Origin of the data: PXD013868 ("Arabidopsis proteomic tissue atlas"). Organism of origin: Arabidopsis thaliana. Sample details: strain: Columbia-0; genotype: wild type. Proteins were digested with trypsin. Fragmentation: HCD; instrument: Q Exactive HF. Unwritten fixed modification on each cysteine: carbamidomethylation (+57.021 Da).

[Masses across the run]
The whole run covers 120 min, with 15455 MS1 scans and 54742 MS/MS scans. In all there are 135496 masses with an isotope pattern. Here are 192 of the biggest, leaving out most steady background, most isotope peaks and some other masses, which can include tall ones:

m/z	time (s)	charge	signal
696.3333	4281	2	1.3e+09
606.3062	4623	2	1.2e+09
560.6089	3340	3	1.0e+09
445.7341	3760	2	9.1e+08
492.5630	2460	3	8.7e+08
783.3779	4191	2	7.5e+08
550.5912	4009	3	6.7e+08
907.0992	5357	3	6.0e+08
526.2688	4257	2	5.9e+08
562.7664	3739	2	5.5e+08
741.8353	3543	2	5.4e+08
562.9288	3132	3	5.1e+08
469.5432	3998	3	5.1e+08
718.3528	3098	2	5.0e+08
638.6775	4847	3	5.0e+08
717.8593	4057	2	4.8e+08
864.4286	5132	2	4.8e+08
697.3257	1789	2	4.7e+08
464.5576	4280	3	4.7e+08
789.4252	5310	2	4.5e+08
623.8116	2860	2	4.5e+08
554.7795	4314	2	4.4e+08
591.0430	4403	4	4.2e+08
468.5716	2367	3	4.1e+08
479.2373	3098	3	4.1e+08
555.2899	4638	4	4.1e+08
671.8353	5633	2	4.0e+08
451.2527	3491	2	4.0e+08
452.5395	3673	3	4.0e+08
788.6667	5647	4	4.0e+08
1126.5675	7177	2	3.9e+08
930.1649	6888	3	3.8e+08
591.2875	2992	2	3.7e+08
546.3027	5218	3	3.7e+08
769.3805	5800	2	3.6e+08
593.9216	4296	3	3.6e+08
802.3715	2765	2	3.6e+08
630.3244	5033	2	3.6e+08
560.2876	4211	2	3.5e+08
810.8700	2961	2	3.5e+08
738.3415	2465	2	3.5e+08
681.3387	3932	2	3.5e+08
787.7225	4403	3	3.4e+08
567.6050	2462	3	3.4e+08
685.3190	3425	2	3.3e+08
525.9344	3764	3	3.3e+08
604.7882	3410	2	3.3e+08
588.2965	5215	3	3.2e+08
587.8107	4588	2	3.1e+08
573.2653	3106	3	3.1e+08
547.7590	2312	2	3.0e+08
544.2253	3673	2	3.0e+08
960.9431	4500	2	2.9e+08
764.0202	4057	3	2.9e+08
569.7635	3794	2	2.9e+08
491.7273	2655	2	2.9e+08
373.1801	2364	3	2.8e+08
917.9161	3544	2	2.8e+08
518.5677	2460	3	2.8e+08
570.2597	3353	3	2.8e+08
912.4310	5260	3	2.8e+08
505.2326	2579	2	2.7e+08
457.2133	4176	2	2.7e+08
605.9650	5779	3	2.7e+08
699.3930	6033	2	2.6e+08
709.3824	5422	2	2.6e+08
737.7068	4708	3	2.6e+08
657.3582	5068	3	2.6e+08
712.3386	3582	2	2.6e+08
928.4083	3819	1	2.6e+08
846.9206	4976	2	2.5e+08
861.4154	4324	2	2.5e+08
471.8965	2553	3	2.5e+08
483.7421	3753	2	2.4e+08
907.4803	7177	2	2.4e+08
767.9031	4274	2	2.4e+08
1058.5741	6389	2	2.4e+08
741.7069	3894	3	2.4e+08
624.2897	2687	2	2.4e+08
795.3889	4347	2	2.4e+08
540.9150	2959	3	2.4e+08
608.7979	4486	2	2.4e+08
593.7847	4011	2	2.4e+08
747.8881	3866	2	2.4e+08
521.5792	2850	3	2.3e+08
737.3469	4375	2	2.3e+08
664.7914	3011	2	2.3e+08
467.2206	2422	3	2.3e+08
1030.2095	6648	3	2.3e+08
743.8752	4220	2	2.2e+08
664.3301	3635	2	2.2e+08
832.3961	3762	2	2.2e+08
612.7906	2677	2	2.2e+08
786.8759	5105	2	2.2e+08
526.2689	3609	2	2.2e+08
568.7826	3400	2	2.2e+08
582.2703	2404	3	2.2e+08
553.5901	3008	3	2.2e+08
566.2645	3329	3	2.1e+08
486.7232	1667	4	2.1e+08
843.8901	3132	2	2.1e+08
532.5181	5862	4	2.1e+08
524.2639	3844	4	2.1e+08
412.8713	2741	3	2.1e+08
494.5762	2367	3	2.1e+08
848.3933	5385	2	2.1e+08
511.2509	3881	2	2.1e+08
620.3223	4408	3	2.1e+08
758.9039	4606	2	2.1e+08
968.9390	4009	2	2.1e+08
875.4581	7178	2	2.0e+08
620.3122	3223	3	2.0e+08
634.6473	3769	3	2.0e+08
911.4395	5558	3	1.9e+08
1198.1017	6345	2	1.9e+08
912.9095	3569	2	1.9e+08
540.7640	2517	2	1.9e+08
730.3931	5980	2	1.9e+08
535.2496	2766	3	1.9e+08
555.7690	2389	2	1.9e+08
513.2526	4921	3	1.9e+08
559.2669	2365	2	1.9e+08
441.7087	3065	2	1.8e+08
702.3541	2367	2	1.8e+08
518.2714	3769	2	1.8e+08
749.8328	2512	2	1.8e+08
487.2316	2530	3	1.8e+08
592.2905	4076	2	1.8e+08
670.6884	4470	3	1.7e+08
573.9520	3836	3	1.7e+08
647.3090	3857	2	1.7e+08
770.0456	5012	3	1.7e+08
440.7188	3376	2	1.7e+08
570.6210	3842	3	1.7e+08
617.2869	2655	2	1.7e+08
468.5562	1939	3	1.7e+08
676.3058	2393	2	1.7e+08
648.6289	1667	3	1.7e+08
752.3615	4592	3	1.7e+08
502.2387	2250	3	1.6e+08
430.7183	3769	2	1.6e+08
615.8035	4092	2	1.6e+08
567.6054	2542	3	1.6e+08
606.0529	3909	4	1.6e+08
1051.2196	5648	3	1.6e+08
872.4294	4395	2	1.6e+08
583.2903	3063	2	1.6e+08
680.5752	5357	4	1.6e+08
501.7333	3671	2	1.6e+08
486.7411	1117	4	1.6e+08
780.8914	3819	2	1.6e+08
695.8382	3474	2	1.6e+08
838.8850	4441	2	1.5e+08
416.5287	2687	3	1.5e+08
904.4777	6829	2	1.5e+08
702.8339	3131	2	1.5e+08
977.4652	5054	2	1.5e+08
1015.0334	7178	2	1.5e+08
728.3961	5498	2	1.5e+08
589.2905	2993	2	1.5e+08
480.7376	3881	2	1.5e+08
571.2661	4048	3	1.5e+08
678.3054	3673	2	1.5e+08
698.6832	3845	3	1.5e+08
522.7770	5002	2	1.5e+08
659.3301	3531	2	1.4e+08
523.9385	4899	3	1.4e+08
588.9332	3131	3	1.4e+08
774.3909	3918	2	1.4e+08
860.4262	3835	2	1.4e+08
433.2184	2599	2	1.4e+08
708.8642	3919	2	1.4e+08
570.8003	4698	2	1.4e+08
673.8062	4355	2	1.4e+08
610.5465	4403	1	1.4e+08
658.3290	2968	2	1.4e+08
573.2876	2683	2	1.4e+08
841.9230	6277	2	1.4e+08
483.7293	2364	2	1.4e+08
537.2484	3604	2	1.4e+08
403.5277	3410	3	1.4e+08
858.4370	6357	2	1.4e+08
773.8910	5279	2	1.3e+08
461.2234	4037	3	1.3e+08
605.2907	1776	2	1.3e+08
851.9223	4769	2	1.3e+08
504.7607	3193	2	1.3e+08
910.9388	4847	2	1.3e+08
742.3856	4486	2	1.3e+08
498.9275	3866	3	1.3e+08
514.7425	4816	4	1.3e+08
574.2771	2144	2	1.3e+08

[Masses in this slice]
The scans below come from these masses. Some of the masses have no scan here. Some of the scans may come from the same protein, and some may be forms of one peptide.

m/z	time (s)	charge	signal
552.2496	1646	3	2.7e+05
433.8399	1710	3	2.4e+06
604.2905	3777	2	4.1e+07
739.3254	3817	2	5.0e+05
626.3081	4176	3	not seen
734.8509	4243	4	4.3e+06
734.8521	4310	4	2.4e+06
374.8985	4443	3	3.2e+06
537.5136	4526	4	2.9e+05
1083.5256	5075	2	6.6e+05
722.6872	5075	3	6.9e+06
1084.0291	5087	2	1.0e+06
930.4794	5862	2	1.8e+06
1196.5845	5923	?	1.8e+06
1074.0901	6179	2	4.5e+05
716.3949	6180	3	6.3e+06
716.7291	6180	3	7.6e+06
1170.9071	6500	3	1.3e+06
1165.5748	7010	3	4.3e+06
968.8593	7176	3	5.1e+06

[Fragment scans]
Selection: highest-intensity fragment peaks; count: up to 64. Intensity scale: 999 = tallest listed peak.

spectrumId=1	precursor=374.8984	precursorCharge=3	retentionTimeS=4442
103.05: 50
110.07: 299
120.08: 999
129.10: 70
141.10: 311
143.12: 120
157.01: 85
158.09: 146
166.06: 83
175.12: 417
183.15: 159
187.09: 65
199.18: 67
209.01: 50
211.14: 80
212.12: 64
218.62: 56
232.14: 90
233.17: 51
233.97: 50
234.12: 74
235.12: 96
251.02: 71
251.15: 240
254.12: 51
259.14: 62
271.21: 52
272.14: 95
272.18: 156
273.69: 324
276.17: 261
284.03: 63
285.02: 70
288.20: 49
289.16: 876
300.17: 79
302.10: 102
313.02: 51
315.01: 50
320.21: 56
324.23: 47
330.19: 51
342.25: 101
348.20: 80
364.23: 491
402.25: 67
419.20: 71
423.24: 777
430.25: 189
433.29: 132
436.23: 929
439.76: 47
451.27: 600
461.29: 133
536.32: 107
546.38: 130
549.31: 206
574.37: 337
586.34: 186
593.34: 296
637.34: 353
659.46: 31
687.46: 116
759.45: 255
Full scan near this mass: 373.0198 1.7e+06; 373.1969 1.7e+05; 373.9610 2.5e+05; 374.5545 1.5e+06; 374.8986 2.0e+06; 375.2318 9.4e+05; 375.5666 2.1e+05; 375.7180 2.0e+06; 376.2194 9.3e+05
Putative IDs:
  LLHPILFGGR (98%)
From: DEK domain-containing chromatin-associated protein 3 (DEK3, Q9SUA1)
Fragment annotation: y1 (175.12) | y2 (232.14) | y3 (289.16) | y4 (436.23) | y4++ (218.62) | y5 (549.31) | y7 (759.45) | b3 (364.23) | b4 (461.29) | b5 (574.37) | b6 (687.46) | y1-NH3 (158.09) | y3-NH3 (272.14) | y4-NH3 (419.20) | a2 (199.18) | a4 (433.29) | a5 (546.38) | a6 (659.46) | internal-PI-CO (183.15) | internal-PI (211.14) | internal-HP (235.12) | internal-LH (251.15) | internal-PIL (324.23) | internal-LHP (348.20) | immonium H (110.07) | immonium F (120.08)
Likely co-fragmented peptide: KIGMVGLFTR [z=3] - y2 (276.17) | y3 (423.24) | b4 (430.25) | y4 (536.32) | b6 (586.34) | y5 (593.34)

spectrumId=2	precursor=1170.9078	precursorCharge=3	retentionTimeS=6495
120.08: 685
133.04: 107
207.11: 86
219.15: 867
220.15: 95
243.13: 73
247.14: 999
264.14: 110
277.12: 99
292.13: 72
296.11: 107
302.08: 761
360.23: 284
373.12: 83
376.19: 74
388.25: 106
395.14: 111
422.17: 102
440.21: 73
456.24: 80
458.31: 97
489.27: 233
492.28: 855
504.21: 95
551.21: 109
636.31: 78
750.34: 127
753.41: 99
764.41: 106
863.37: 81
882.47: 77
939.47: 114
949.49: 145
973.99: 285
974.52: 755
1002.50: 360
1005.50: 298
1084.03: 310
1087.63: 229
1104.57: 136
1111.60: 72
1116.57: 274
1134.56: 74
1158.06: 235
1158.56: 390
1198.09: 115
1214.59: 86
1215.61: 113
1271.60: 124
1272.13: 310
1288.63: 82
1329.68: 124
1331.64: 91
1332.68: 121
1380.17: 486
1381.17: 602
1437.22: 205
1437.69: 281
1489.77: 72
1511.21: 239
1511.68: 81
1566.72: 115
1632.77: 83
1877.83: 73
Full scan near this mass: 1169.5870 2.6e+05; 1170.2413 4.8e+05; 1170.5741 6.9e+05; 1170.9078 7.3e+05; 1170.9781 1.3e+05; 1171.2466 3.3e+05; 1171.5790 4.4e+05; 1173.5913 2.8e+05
Putative IDs:
  FVIEM(ox)NPSFISDDTPNKDINVSFYNLPFTK selected as M+2 (50%)
  FVIEM(ox)NPSFISDDTPN(deam)KDINVSFYNLPFTK selected as M+1 (35%)
  another sequence or form (15%)
Deamidation and a 13C precursor both add about 1 Da.
From: DNA replication licensing factor MCM6 (MCM6, F4KAB8)
Fragment annotation, taking the likeliest candidate: y4 (492.28) | y7 (882.47) | y9 (1116.57) | y11 (1329.68) | y20++ (1158.06) | y21++ (1214.59) | y23++ (1331.64) | y24++ (1380.17) | y25++ (1437.22) | b2 (247.14) | b3 (360.23) | b4 (489.27) | b5 (636.31) | b6 (750.34) | b13 (1511.68) | y27-NH3++ (1566.72) | a2 (219.15) | internal-IE (243.13) | internal-IEM(ox)N (504.21) | immonium F (120.08) | y20++ isotope (1158.56)

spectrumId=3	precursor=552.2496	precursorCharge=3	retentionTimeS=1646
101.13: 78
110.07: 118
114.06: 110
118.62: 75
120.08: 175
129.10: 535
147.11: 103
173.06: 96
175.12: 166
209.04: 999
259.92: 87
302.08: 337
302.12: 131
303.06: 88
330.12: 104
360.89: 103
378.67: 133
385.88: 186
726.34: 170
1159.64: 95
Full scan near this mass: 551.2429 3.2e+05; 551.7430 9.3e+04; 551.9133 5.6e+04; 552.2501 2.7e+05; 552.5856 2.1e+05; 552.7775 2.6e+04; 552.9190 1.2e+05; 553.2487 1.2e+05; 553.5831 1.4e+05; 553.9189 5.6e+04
Putative IDs: unidentified

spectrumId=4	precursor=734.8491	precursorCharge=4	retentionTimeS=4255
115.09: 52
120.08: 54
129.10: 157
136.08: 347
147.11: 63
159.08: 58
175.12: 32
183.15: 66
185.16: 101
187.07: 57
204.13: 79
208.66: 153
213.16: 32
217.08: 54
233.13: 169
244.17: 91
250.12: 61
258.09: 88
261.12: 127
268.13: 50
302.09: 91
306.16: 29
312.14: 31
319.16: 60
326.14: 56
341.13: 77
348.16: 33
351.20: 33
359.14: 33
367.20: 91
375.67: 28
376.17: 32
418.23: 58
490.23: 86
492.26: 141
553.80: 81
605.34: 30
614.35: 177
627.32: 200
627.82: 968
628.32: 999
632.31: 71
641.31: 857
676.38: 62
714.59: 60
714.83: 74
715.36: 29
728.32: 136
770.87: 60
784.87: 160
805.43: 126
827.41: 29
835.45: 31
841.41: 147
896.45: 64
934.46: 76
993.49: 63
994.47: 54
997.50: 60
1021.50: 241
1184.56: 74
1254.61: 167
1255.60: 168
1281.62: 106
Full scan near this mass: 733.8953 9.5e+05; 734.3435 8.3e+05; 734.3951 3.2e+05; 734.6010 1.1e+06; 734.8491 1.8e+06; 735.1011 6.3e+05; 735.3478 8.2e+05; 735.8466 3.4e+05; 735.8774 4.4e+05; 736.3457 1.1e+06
Putative IDs:
  NKDYGGDKYIN(deam)GEIIPCTYPTYQPK selected as M+1 (35%)
  N(deam)KDYGGDKYINGEIIPCTYPTYQPK selected as M+1 (5%)
  another sequence or form (60%)
From: Multiple organellar RNA editing factor 9, chloroplastic (MORF9, Q9LPZ1), if the peptide is right
Fragment annotation, taking the likeliest candidate: y1 (147.11) | y2 (244.17) | y6++ (367.20) | y7 (896.45) | y8 (997.50) | b4++ (261.12) | b13++ (728.32) | b14++ (784.87) | b15++ (841.41) | y1-H2O (129.10) | immonium Y (136.08)

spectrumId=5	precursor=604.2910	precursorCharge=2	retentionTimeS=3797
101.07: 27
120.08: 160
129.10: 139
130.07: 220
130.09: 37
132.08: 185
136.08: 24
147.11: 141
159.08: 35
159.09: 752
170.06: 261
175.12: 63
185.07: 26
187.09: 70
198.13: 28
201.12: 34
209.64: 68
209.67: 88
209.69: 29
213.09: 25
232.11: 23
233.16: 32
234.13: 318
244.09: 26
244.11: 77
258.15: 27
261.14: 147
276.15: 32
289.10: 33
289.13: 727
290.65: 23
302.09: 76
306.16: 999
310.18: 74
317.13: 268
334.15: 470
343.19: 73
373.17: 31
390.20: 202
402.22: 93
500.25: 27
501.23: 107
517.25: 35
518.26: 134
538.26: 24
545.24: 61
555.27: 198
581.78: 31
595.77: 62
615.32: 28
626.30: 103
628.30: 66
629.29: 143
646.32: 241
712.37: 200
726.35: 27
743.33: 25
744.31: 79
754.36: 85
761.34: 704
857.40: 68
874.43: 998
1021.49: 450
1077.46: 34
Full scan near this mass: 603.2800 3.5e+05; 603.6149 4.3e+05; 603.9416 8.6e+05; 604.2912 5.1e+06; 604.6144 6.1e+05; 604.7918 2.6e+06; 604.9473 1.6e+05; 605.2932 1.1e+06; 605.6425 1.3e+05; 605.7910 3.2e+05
Putative IDs:
  WFIDQQNEK (99%)
From: DNA replication licensing factor MCM6 (MCM6, F4KAB8)
Fragment annotation: y1 (147.11) | y2 (276.15) | y3 (390.20) | y4 (518.26) | y5 (646.32) | y6 (761.34) | y7 (874.43) | y8 (1021.49) | b2 (334.15) | y1-H2O (129.10) | y1-NH3 (130.09) | y2-H2O (258.15) | y3-NH3 (373.17) | y4-H2O (500.25) | y4-NH3 (501.23) | y5-H2O (628.30) | y5-NH3 (629.29) | y6-H2O (743.33) | y6-NH3 (744.31) | y7-NH3 (857.40) | a2 (306.16) | prec-NH3++ (595.77) | immonium Q (101.07) | immonium F (120.08) | immonium W (159.09)
Likely co-fragmented peptide: RWPDAQNDDPSAFYK [z=3] - y2 (310.18) | b2 (343.19) | b4 (555.27) | b5 (626.30) | y6 (712.37) | b6 (754.36)

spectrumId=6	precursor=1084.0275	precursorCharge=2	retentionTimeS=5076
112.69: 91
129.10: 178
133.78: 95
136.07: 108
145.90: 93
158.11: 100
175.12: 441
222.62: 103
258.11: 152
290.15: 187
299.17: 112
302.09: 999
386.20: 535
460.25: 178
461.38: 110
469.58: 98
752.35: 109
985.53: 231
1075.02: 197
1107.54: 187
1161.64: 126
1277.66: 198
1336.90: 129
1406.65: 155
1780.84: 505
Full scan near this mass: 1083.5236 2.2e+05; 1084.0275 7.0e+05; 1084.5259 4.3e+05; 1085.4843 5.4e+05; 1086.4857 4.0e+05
Putative IDs:
  KQEPYNEAVNQLYEAVDR selected as M+1 (90%)
From: hypothetical protein (AT9943_LOCUS21320, A0A7G2FDK0)
Fragment annotation: y1 (175.12) | y2 (290.15) | y4 (460.25) | y6 (752.35) | y9 (1107.54) | y11 (1277.66) | y15 (1780.84) | b3 (386.20) | prec-NH3++ (1075.02) | internal-QE (258.11) | immonium Y (136.07)

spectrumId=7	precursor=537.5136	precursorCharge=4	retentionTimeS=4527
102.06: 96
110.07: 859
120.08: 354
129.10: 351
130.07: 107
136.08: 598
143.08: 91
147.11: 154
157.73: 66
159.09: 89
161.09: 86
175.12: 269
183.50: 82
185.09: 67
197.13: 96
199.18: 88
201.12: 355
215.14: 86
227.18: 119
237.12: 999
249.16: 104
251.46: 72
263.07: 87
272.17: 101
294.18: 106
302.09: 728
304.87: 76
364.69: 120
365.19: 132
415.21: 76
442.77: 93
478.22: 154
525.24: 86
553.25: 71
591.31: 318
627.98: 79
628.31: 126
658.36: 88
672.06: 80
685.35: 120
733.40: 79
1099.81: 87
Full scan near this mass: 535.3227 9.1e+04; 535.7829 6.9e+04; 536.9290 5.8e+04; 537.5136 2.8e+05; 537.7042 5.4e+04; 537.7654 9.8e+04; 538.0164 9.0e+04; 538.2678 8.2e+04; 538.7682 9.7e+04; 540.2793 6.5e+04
Putative IDs:
  TYDM(ox)LHANELLTHLSSER selected as M+1 (90%)
From: Probable methyltransferase PMT4 (At1g13860, Q8GYW9) (or a close relative)
Fragment annotation: y1 (175.12) | y4 (478.22) | y5 (591.31) | y6++ (364.69) | y7++ (415.21) | y12++ (685.35) | y16+++ (627.98) | a2 (237.12) | internal-LT-H2O (197.13) | internal-LL-CO (199.18) | internal-LS (201.12) | internal-LT (215.14) | internal-LL (227.18) | internal-DM(ox) (263.07) | immonium E (102.06) | immonium H (110.07) | immonium Y (136.08) | y6++ isotope (365.19) | y16+++ isotope (628.31)

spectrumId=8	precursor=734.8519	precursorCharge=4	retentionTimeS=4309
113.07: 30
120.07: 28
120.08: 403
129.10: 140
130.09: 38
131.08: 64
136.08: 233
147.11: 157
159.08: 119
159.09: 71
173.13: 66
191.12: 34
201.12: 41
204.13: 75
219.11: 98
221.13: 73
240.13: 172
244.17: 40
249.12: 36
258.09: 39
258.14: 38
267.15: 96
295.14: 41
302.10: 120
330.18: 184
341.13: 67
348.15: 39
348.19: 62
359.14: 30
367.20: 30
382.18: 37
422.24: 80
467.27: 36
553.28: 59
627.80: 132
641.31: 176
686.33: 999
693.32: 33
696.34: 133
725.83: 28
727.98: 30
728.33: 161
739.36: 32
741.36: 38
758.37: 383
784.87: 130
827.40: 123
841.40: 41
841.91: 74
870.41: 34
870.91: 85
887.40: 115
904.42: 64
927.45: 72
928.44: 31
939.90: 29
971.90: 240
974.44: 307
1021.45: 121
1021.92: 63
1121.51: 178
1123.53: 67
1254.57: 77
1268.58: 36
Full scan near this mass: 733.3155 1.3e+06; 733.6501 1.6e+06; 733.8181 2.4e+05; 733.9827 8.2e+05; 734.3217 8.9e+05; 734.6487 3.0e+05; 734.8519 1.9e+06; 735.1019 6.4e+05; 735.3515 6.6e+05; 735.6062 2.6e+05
Putative IDs:
  NKDYGGDKYIN(deam)GEIIPCTYPTYQPK selected as M+1 (30%)
  another sequence or form (70%)
From: Multiple organellar RNA editing factor 9, chloroplastic (MORF9, Q9LPZ1), if the peptide is right
Fragment annotation: y1 (147.11) | y2 (244.17) | y6++ (367.20) | y10 (1254.57) | y10++ (627.80) | b13++ (728.33) | b14++ (784.87) | b15++ (841.40) | y1-H2O (129.10) | y1-NH3 (130.09) | b2-H2O++ (113.07) | a3 (330.18) | immonium Y (136.08)

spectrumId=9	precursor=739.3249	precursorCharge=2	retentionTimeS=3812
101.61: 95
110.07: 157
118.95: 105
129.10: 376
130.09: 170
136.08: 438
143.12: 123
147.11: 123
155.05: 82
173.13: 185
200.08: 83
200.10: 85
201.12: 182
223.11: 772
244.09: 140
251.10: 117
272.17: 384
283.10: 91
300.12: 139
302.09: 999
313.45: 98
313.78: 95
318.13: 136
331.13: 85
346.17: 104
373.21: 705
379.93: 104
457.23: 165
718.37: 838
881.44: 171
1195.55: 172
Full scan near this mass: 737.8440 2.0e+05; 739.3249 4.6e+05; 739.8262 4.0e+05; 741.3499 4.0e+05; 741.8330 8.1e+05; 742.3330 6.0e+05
Putative IDs: no reliable match

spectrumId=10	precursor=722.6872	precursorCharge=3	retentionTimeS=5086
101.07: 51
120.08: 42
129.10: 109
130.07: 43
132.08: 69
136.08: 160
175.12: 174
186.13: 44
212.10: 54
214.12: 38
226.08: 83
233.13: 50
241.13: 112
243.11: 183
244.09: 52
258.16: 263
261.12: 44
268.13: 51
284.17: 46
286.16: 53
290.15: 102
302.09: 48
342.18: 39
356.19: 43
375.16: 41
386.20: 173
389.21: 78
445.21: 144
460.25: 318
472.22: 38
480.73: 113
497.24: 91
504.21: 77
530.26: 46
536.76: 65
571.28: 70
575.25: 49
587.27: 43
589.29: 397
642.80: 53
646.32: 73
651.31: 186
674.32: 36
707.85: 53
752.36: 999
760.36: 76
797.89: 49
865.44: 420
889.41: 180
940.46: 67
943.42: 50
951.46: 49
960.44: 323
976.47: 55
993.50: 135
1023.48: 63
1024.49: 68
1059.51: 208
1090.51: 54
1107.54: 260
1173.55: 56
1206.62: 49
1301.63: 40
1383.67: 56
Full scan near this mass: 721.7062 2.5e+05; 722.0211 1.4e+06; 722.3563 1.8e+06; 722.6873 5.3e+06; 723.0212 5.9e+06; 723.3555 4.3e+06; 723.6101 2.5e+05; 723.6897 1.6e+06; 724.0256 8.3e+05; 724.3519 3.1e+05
Putative IDs:
  KQEPYNEAVNQLYEAVDR (99%)
From: hypothetical protein (AT9943_LOCUS21320, A0A7G2FDK0)
Fragment annotation: y1 (175.12) | y2 (290.15) | y3 (389.21) | y4 (460.25) | y5 (589.29) | y6 (752.36) | y7 (865.44) | y8 (993.50) | y9 (1107.54) | y10 (1206.62) | b3 (386.20) | b5 (646.32) | b6 (760.36) | b7 (889.41) | b7++ (445.21) | b8 (960.44) | b8++ (480.73) | b9 (1059.51) | b9++ (530.26) | b10 (1173.55) | b11++ (651.31) | b12++ (707.85) | y5-H2O (571.28) | y8-NH3 (976.47) | y9-NH3 (1090.51) | b2-H2O++ (120.08) | b4-H2O++ (233.13) | b8-NH3 (943.42) | b8-NH3++ (472.22) | b11-NH3++ (642.80) | internal-VN (214.12) | internal-NE-H2O (226.08) | internal-NQ (243.11) | internal-NE (244.09) | internal-PY (261.12) | internal-VNQ (342.18) | internal-NQL (356.19) | internal-PYN (375.16) | internal-EPYN (504.21) | internal-PYNEA (575.25) | internal-PYNEAV (674.32) | immonium Q (101.07) | immonium Y (136.08)

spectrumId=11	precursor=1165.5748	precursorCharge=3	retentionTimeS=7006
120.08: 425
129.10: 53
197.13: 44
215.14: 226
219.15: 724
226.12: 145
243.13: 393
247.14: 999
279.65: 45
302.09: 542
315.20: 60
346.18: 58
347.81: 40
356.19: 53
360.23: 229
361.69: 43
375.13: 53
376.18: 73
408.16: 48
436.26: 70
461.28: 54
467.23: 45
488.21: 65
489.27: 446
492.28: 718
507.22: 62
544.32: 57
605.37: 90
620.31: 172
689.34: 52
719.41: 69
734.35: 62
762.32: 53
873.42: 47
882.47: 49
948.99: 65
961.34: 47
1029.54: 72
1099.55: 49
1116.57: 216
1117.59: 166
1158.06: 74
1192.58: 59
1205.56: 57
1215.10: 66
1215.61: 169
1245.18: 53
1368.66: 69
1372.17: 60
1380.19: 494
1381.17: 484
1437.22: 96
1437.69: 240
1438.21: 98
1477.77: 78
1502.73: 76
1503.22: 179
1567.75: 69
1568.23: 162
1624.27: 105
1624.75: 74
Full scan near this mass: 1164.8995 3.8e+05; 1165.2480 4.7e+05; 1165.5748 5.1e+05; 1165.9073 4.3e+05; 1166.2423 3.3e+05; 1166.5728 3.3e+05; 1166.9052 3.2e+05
Putative IDs:
  FVIEMNPSFISDDTPNKDINVSFYNLPFTK selected as M+2 (65%)
  FVIEMN(deam)PSFISDDTPNKDINVSFYNLPFTK selected as M+1 (20%)
  another sequence or form (15%)
Deamidation and a 13C precursor both add about 1 Da.
From: DNA replication licensing factor MCM6 (MCM6, F4KAB8)
Fragment annotation, taking the likeliest candidate: y4 (492.28) | y5 (605.37) | y6 (719.41) | y7 (882.47) | y8 (1029.54) | y9 (1116.57) | y16++ (948.99) | y20++ (1158.06) | y24++ (1380.19) | y25++ (1437.22) | y26++ (1502.73) | b2 (247.14) | b3 (360.23) | b4 (489.27) | b5 (620.31) | b6 (734.35) | y1-H2O (129.10) | y9-NH3 (1099.55) | a2 (219.15) | a4 (461.28) | internal-IE-CO (215.14) | internal-IE (243.13) | internal-PFT (346.18) | internal-EMN (375.13) | internal-IEMN (488.21) | immonium F (120.08) | y26++ isotope (1503.22)

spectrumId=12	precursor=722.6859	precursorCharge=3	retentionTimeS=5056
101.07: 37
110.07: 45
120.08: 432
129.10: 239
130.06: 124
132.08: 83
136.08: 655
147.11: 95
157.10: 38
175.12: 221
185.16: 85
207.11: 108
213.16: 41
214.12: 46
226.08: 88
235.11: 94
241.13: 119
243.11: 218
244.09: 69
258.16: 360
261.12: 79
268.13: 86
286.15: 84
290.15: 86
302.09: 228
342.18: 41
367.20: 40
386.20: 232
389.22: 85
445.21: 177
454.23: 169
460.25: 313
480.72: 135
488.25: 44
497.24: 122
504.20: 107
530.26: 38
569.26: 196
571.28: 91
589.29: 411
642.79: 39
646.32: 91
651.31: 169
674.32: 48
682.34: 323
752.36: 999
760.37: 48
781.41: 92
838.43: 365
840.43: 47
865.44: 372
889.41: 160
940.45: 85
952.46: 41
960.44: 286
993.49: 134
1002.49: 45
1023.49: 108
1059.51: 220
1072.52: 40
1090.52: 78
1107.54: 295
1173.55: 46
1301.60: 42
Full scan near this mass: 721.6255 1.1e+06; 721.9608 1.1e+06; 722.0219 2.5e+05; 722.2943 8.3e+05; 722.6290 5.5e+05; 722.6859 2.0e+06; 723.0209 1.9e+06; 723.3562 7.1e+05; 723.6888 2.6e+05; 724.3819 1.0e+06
The same precursor as scan 10. The peaks in common include scan 10's y2, y3, y4, y5, y6, y7, y8 and y9.
Putative IDs:
  KQEPYNEAVNQLYEAVDR (99%)
From: hypothetical protein (AT9943_LOCUS21320, A0A7G2FDK0)
Fragment annotation: y1 (175.12) | y2 (290.15) | y3 (389.22) | y4 (460.25) | y5 (589.29) | y6 (752.36) | y7 (865.44) | y8 (993.49) | y9 (1107.54) | b3 (386.20) | b5 (646.32) | b6 (760.37) | b7 (889.41) | b7++ (445.21) | b8 (960.44) | b8++ (480.72) | b9 (1059.51) | b9++ (530.26) | b10 (1173.55) | b11 (1301.60) | b11++ (651.31) | y5-H2O (571.28) | y8-H2O++ (488.25) | y9-NH3 (1090.52) | b2-H2O++ (120.08) | b11-NH3++ (642.79) | internal-VN (214.12) | internal-NE-H2O (226.08) | internal-NQ (243.11) | internal-NE (244.09) | internal-PY (261.12) | internal-VNQ (342.18) | internal-PYNEAV (674.32) | immonium Q (101.07) | immonium Y (136.08)

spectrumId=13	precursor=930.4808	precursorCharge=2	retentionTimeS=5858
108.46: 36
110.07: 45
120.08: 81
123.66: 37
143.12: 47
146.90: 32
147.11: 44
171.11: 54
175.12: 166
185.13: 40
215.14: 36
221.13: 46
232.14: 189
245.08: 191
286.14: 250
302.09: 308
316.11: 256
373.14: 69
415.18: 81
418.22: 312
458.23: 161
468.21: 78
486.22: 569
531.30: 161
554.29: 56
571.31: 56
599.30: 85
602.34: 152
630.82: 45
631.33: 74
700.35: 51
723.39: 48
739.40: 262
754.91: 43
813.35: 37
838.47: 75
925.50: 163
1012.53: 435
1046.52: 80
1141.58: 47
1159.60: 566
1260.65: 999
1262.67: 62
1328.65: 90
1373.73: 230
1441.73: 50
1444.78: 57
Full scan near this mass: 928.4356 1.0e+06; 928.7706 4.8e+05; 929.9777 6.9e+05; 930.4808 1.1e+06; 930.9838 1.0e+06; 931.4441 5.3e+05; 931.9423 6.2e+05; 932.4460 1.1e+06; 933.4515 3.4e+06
Putative IDs:
  GLDEAITFSSVHAIWGR selected as M+1 (99%)
From: hypothetical protein (AT9943_LOCUS21320, A0A7G2FDK0)
Fragment annotation: y1 (175.12) | y2 (232.14) | y3 (418.22) | y4 (531.30) | y5 (602.34) | y6 (739.40) | y7 (838.47) | y8 (925.50) | y9 (1012.53) | y10 (1159.60) | y11 (1260.65) | y11++ (630.82) | y12 (1373.73) | y13 (1444.78) | b2 (171.11) | b3 (286.14) | b4 (415.18) | b5 (486.22) | b6 (599.30) | b7 (700.35) | b13 (1328.65) | b14 (1441.73) | y10-H2O (1141.58) | b5-H2O (468.21) | a2 (143.12) | a5 (458.23) | a6 (571.31) | internal-AI (185.13) | internal-IT (215.14) | internal-DE (245.08) | internal-DEA (316.11) | immonium H (110.07) | immonium F (120.08)

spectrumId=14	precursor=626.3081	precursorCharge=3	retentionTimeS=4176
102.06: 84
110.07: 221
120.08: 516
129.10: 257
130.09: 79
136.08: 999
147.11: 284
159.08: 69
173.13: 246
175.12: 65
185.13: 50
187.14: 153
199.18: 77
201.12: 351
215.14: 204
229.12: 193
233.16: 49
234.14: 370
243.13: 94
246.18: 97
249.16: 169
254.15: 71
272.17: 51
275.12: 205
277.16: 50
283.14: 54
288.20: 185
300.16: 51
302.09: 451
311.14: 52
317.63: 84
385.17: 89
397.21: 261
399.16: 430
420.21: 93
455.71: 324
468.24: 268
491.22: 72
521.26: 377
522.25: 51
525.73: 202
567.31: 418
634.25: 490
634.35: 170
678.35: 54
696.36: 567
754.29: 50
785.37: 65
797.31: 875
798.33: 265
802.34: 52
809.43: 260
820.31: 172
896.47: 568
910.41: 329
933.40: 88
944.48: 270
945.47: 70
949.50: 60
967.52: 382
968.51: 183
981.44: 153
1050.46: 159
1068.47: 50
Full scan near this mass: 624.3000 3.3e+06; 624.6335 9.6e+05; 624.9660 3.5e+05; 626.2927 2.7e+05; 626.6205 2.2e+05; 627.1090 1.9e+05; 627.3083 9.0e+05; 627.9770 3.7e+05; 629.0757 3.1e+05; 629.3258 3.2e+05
Putative IDs:
  HHETEYLASLEVAYSK (99%)
From: hypothetical protein (AT9943_LOCUS10190, A0A7G2EG37)
Fragment annotation: y1 (147.11) | y2 (234.14) | y3 (397.21) | y4 (468.24) | y5 (567.31) | y6 (696.36) | y7 (809.43) | y8 (896.47) | y9 (967.52) | b2 (275.12) | b5 (634.25) | b5++ (317.63) | b6 (797.31) | b6++ (399.16) | b7 (910.41) | b7++ (455.71) | b8 (981.44) | b8++ (491.22) | b9 (1068.47) | y1-H2O (129.10) | y1-NH3 (130.09) | y6-H2O (678.35) | y9-H2O (949.50) | b9-H2O (1050.46) | b9-H2O++ (525.73) | internal-AS (159.08) | internal-SL-CO (173.13) | internal-LA (185.13) | internal-SL (201.12) | internal-LE-CO (215.14) | internal-EV (229.12) | internal-LE (243.13) | internal-YL-CO (249.16) | internal-YL (277.16) | internal-EVA (300.16) | immonium E (102.06) | immonium H (110.07) | immonium Y (136.08)

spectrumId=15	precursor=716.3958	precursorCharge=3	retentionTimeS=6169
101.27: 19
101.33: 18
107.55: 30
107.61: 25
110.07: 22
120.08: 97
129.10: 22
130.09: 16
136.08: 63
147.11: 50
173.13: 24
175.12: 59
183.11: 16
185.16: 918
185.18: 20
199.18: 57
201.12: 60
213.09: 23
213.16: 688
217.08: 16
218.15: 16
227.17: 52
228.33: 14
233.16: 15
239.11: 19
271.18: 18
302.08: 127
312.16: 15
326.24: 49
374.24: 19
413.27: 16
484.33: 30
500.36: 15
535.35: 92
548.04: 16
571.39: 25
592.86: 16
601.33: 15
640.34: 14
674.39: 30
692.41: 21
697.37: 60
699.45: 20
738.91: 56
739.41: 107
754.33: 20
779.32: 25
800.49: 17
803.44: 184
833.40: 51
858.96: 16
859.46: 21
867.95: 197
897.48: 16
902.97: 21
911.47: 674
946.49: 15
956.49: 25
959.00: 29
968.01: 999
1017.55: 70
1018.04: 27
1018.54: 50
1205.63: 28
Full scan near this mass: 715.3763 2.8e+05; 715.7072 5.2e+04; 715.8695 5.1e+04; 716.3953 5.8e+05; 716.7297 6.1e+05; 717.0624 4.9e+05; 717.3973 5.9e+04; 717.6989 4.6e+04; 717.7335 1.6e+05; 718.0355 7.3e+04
Putative IDs:
  LVISEEEYDRITQALVIR (99%)
From: DNA replication licensing factor MCM6 (MCM6, F4KAB8)
Fragment annotation: y1 (175.12) | y4 (500.36) | y5 (571.39) | y6 (699.45) | y7 (800.49) | y9++ (535.35) | y10++ (592.86) | y11++ (674.39) | y12++ (738.91) | y13++ (803.44) | y14++ (867.95) | y15++ (911.47) | y16++ (968.01) | y17++ (1017.55) | b2 (213.16) | b3 (326.24) | b4 (413.27) | y2-NH3 (271.18) | y14-H2O++ (858.96) | y14-NH3++ (859.46) | y15-NH3++ (902.97) | y16-H2O++ (959.00) | a2 (185.16) | internal-IS-CO (173.13) | internal-IS-H2O (183.11) | internal-IS (201.12) | internal-SE (217.08) | immonium Y (136.08)

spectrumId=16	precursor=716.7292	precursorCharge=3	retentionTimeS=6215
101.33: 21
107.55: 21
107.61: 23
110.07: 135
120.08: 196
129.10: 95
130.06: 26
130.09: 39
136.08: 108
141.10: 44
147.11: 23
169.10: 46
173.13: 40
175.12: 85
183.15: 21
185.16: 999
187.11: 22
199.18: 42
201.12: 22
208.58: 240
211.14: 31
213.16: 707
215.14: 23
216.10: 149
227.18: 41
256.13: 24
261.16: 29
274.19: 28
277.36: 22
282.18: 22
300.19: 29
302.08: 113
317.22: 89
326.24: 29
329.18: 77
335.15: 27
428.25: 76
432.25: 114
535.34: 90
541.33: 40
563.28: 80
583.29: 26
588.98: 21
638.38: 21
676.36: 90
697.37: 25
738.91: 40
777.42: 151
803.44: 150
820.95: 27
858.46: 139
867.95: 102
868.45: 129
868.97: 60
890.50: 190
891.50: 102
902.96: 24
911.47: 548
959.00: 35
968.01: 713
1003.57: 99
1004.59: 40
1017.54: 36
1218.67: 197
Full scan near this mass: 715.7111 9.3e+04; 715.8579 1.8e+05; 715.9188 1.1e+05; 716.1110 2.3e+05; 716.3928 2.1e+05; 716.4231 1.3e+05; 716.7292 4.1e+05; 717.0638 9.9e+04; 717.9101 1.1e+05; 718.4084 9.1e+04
Putative IDs:
  LVISEEEYDRITQALVIR selected as M+1 (90%)
From: DNA replication licensing factor MCM6 (MCM6, F4KAB8)
Fragment annotation: y1 (175.12) | y9++ (535.34) | y12++ (738.91) | y13++ (803.44) | y14++ (867.95) | y15++ (911.47) | y16++ (968.01) | y17++ (1017.54) | b2 (213.16) | b3 (326.24) | y15-NH3++ (902.96) | y16-H2O++ (959.00) | a2 (185.16) | internal-IS-CO (173.13) | internal-IS (201.12) | internal-IT (215.14) | internal-VIS-H2O (282.18) | internal-VIS (300.19) | immonium Y (136.08) | y14++ isotope (868.45)

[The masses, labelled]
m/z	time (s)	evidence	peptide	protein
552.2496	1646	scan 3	not assigned	-
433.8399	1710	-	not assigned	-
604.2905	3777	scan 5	WFIDQQNEK	MCM6
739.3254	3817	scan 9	not assigned	-
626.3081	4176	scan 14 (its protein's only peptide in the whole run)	HHETEYLASLEVAYSK	hypothetical protein (A0A7G2EG37) (rests on one peptide)
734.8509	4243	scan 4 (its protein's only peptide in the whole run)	NKDYGGDKYIN(deam)GEIIPCTYPTYQPK selected as M+1 (only a guess)	MORF9, if the peptide is right (rests on one peptide)
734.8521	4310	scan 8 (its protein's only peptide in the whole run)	NKDYGGDKYIN(deam)GEIIPCTYPTYQPK selected as M+1 (only a guess)	MORF9, if the peptide is right (rests on one peptide)
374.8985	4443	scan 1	LLHPILFGGR	DEK3
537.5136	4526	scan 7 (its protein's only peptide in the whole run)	TYDM(ox)LHANELLTHLSSER selected as M+1	At1g13860 (or a close relative) (rests on one peptide)
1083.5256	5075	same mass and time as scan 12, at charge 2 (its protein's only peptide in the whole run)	KQEPYNEAVNQLYEAVDR	hypothetical protein (A0A7G2FDK0) (rests on one peptide)
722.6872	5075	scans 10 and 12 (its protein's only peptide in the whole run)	KQEPYNEAVNQLYEAVDR	hypothetical protein (A0A7G2FDK0) (rests on one peptide)
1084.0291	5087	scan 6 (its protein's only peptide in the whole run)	KQEPYNEAVNQLYEAVDR selected as M+1	hypothetical protein (A0A7G2FDK0) (rests on one peptide)
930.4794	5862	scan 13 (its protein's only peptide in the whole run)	GLDEAITFSSVHAIWGR selected as M+1	hypothetical protein (A0A7G2FDK0) (rests on one peptide)
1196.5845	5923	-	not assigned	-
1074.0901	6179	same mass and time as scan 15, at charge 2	LVISEEEYDRITQALVIR	MCM6
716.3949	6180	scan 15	LVISEEEYDRITQALVIR	MCM6
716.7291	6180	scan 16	LVISEEEYDRITQALVIR selected as M+1	MCM6
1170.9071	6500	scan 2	FVIEM(ox)NPSFISDDTPNKDINVSFYNLPFTK selected as M+2 (uncertain)	MCM6
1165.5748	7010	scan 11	FVIEMNPSFISDDTPNKDINVSFYNLPFTK selected as M+2 (uncertain)	MCM6
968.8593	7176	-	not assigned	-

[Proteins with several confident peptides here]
- Scans 2, 5, 11, 15 and 16: 3 peptides of DNA replication licensing factor MCM6 (MCM6, F4KAB8). These scans cover residues 89-118, 713-730 and 756-764 of its 831 residues.
- Scans 6, 10, 12 and 13: 2 peptides of hypothetical protein (AT9943_LOCUS21320, A0A7G2FDK0). These scans cover residues 63-79 and 199-216 of its 325 residues.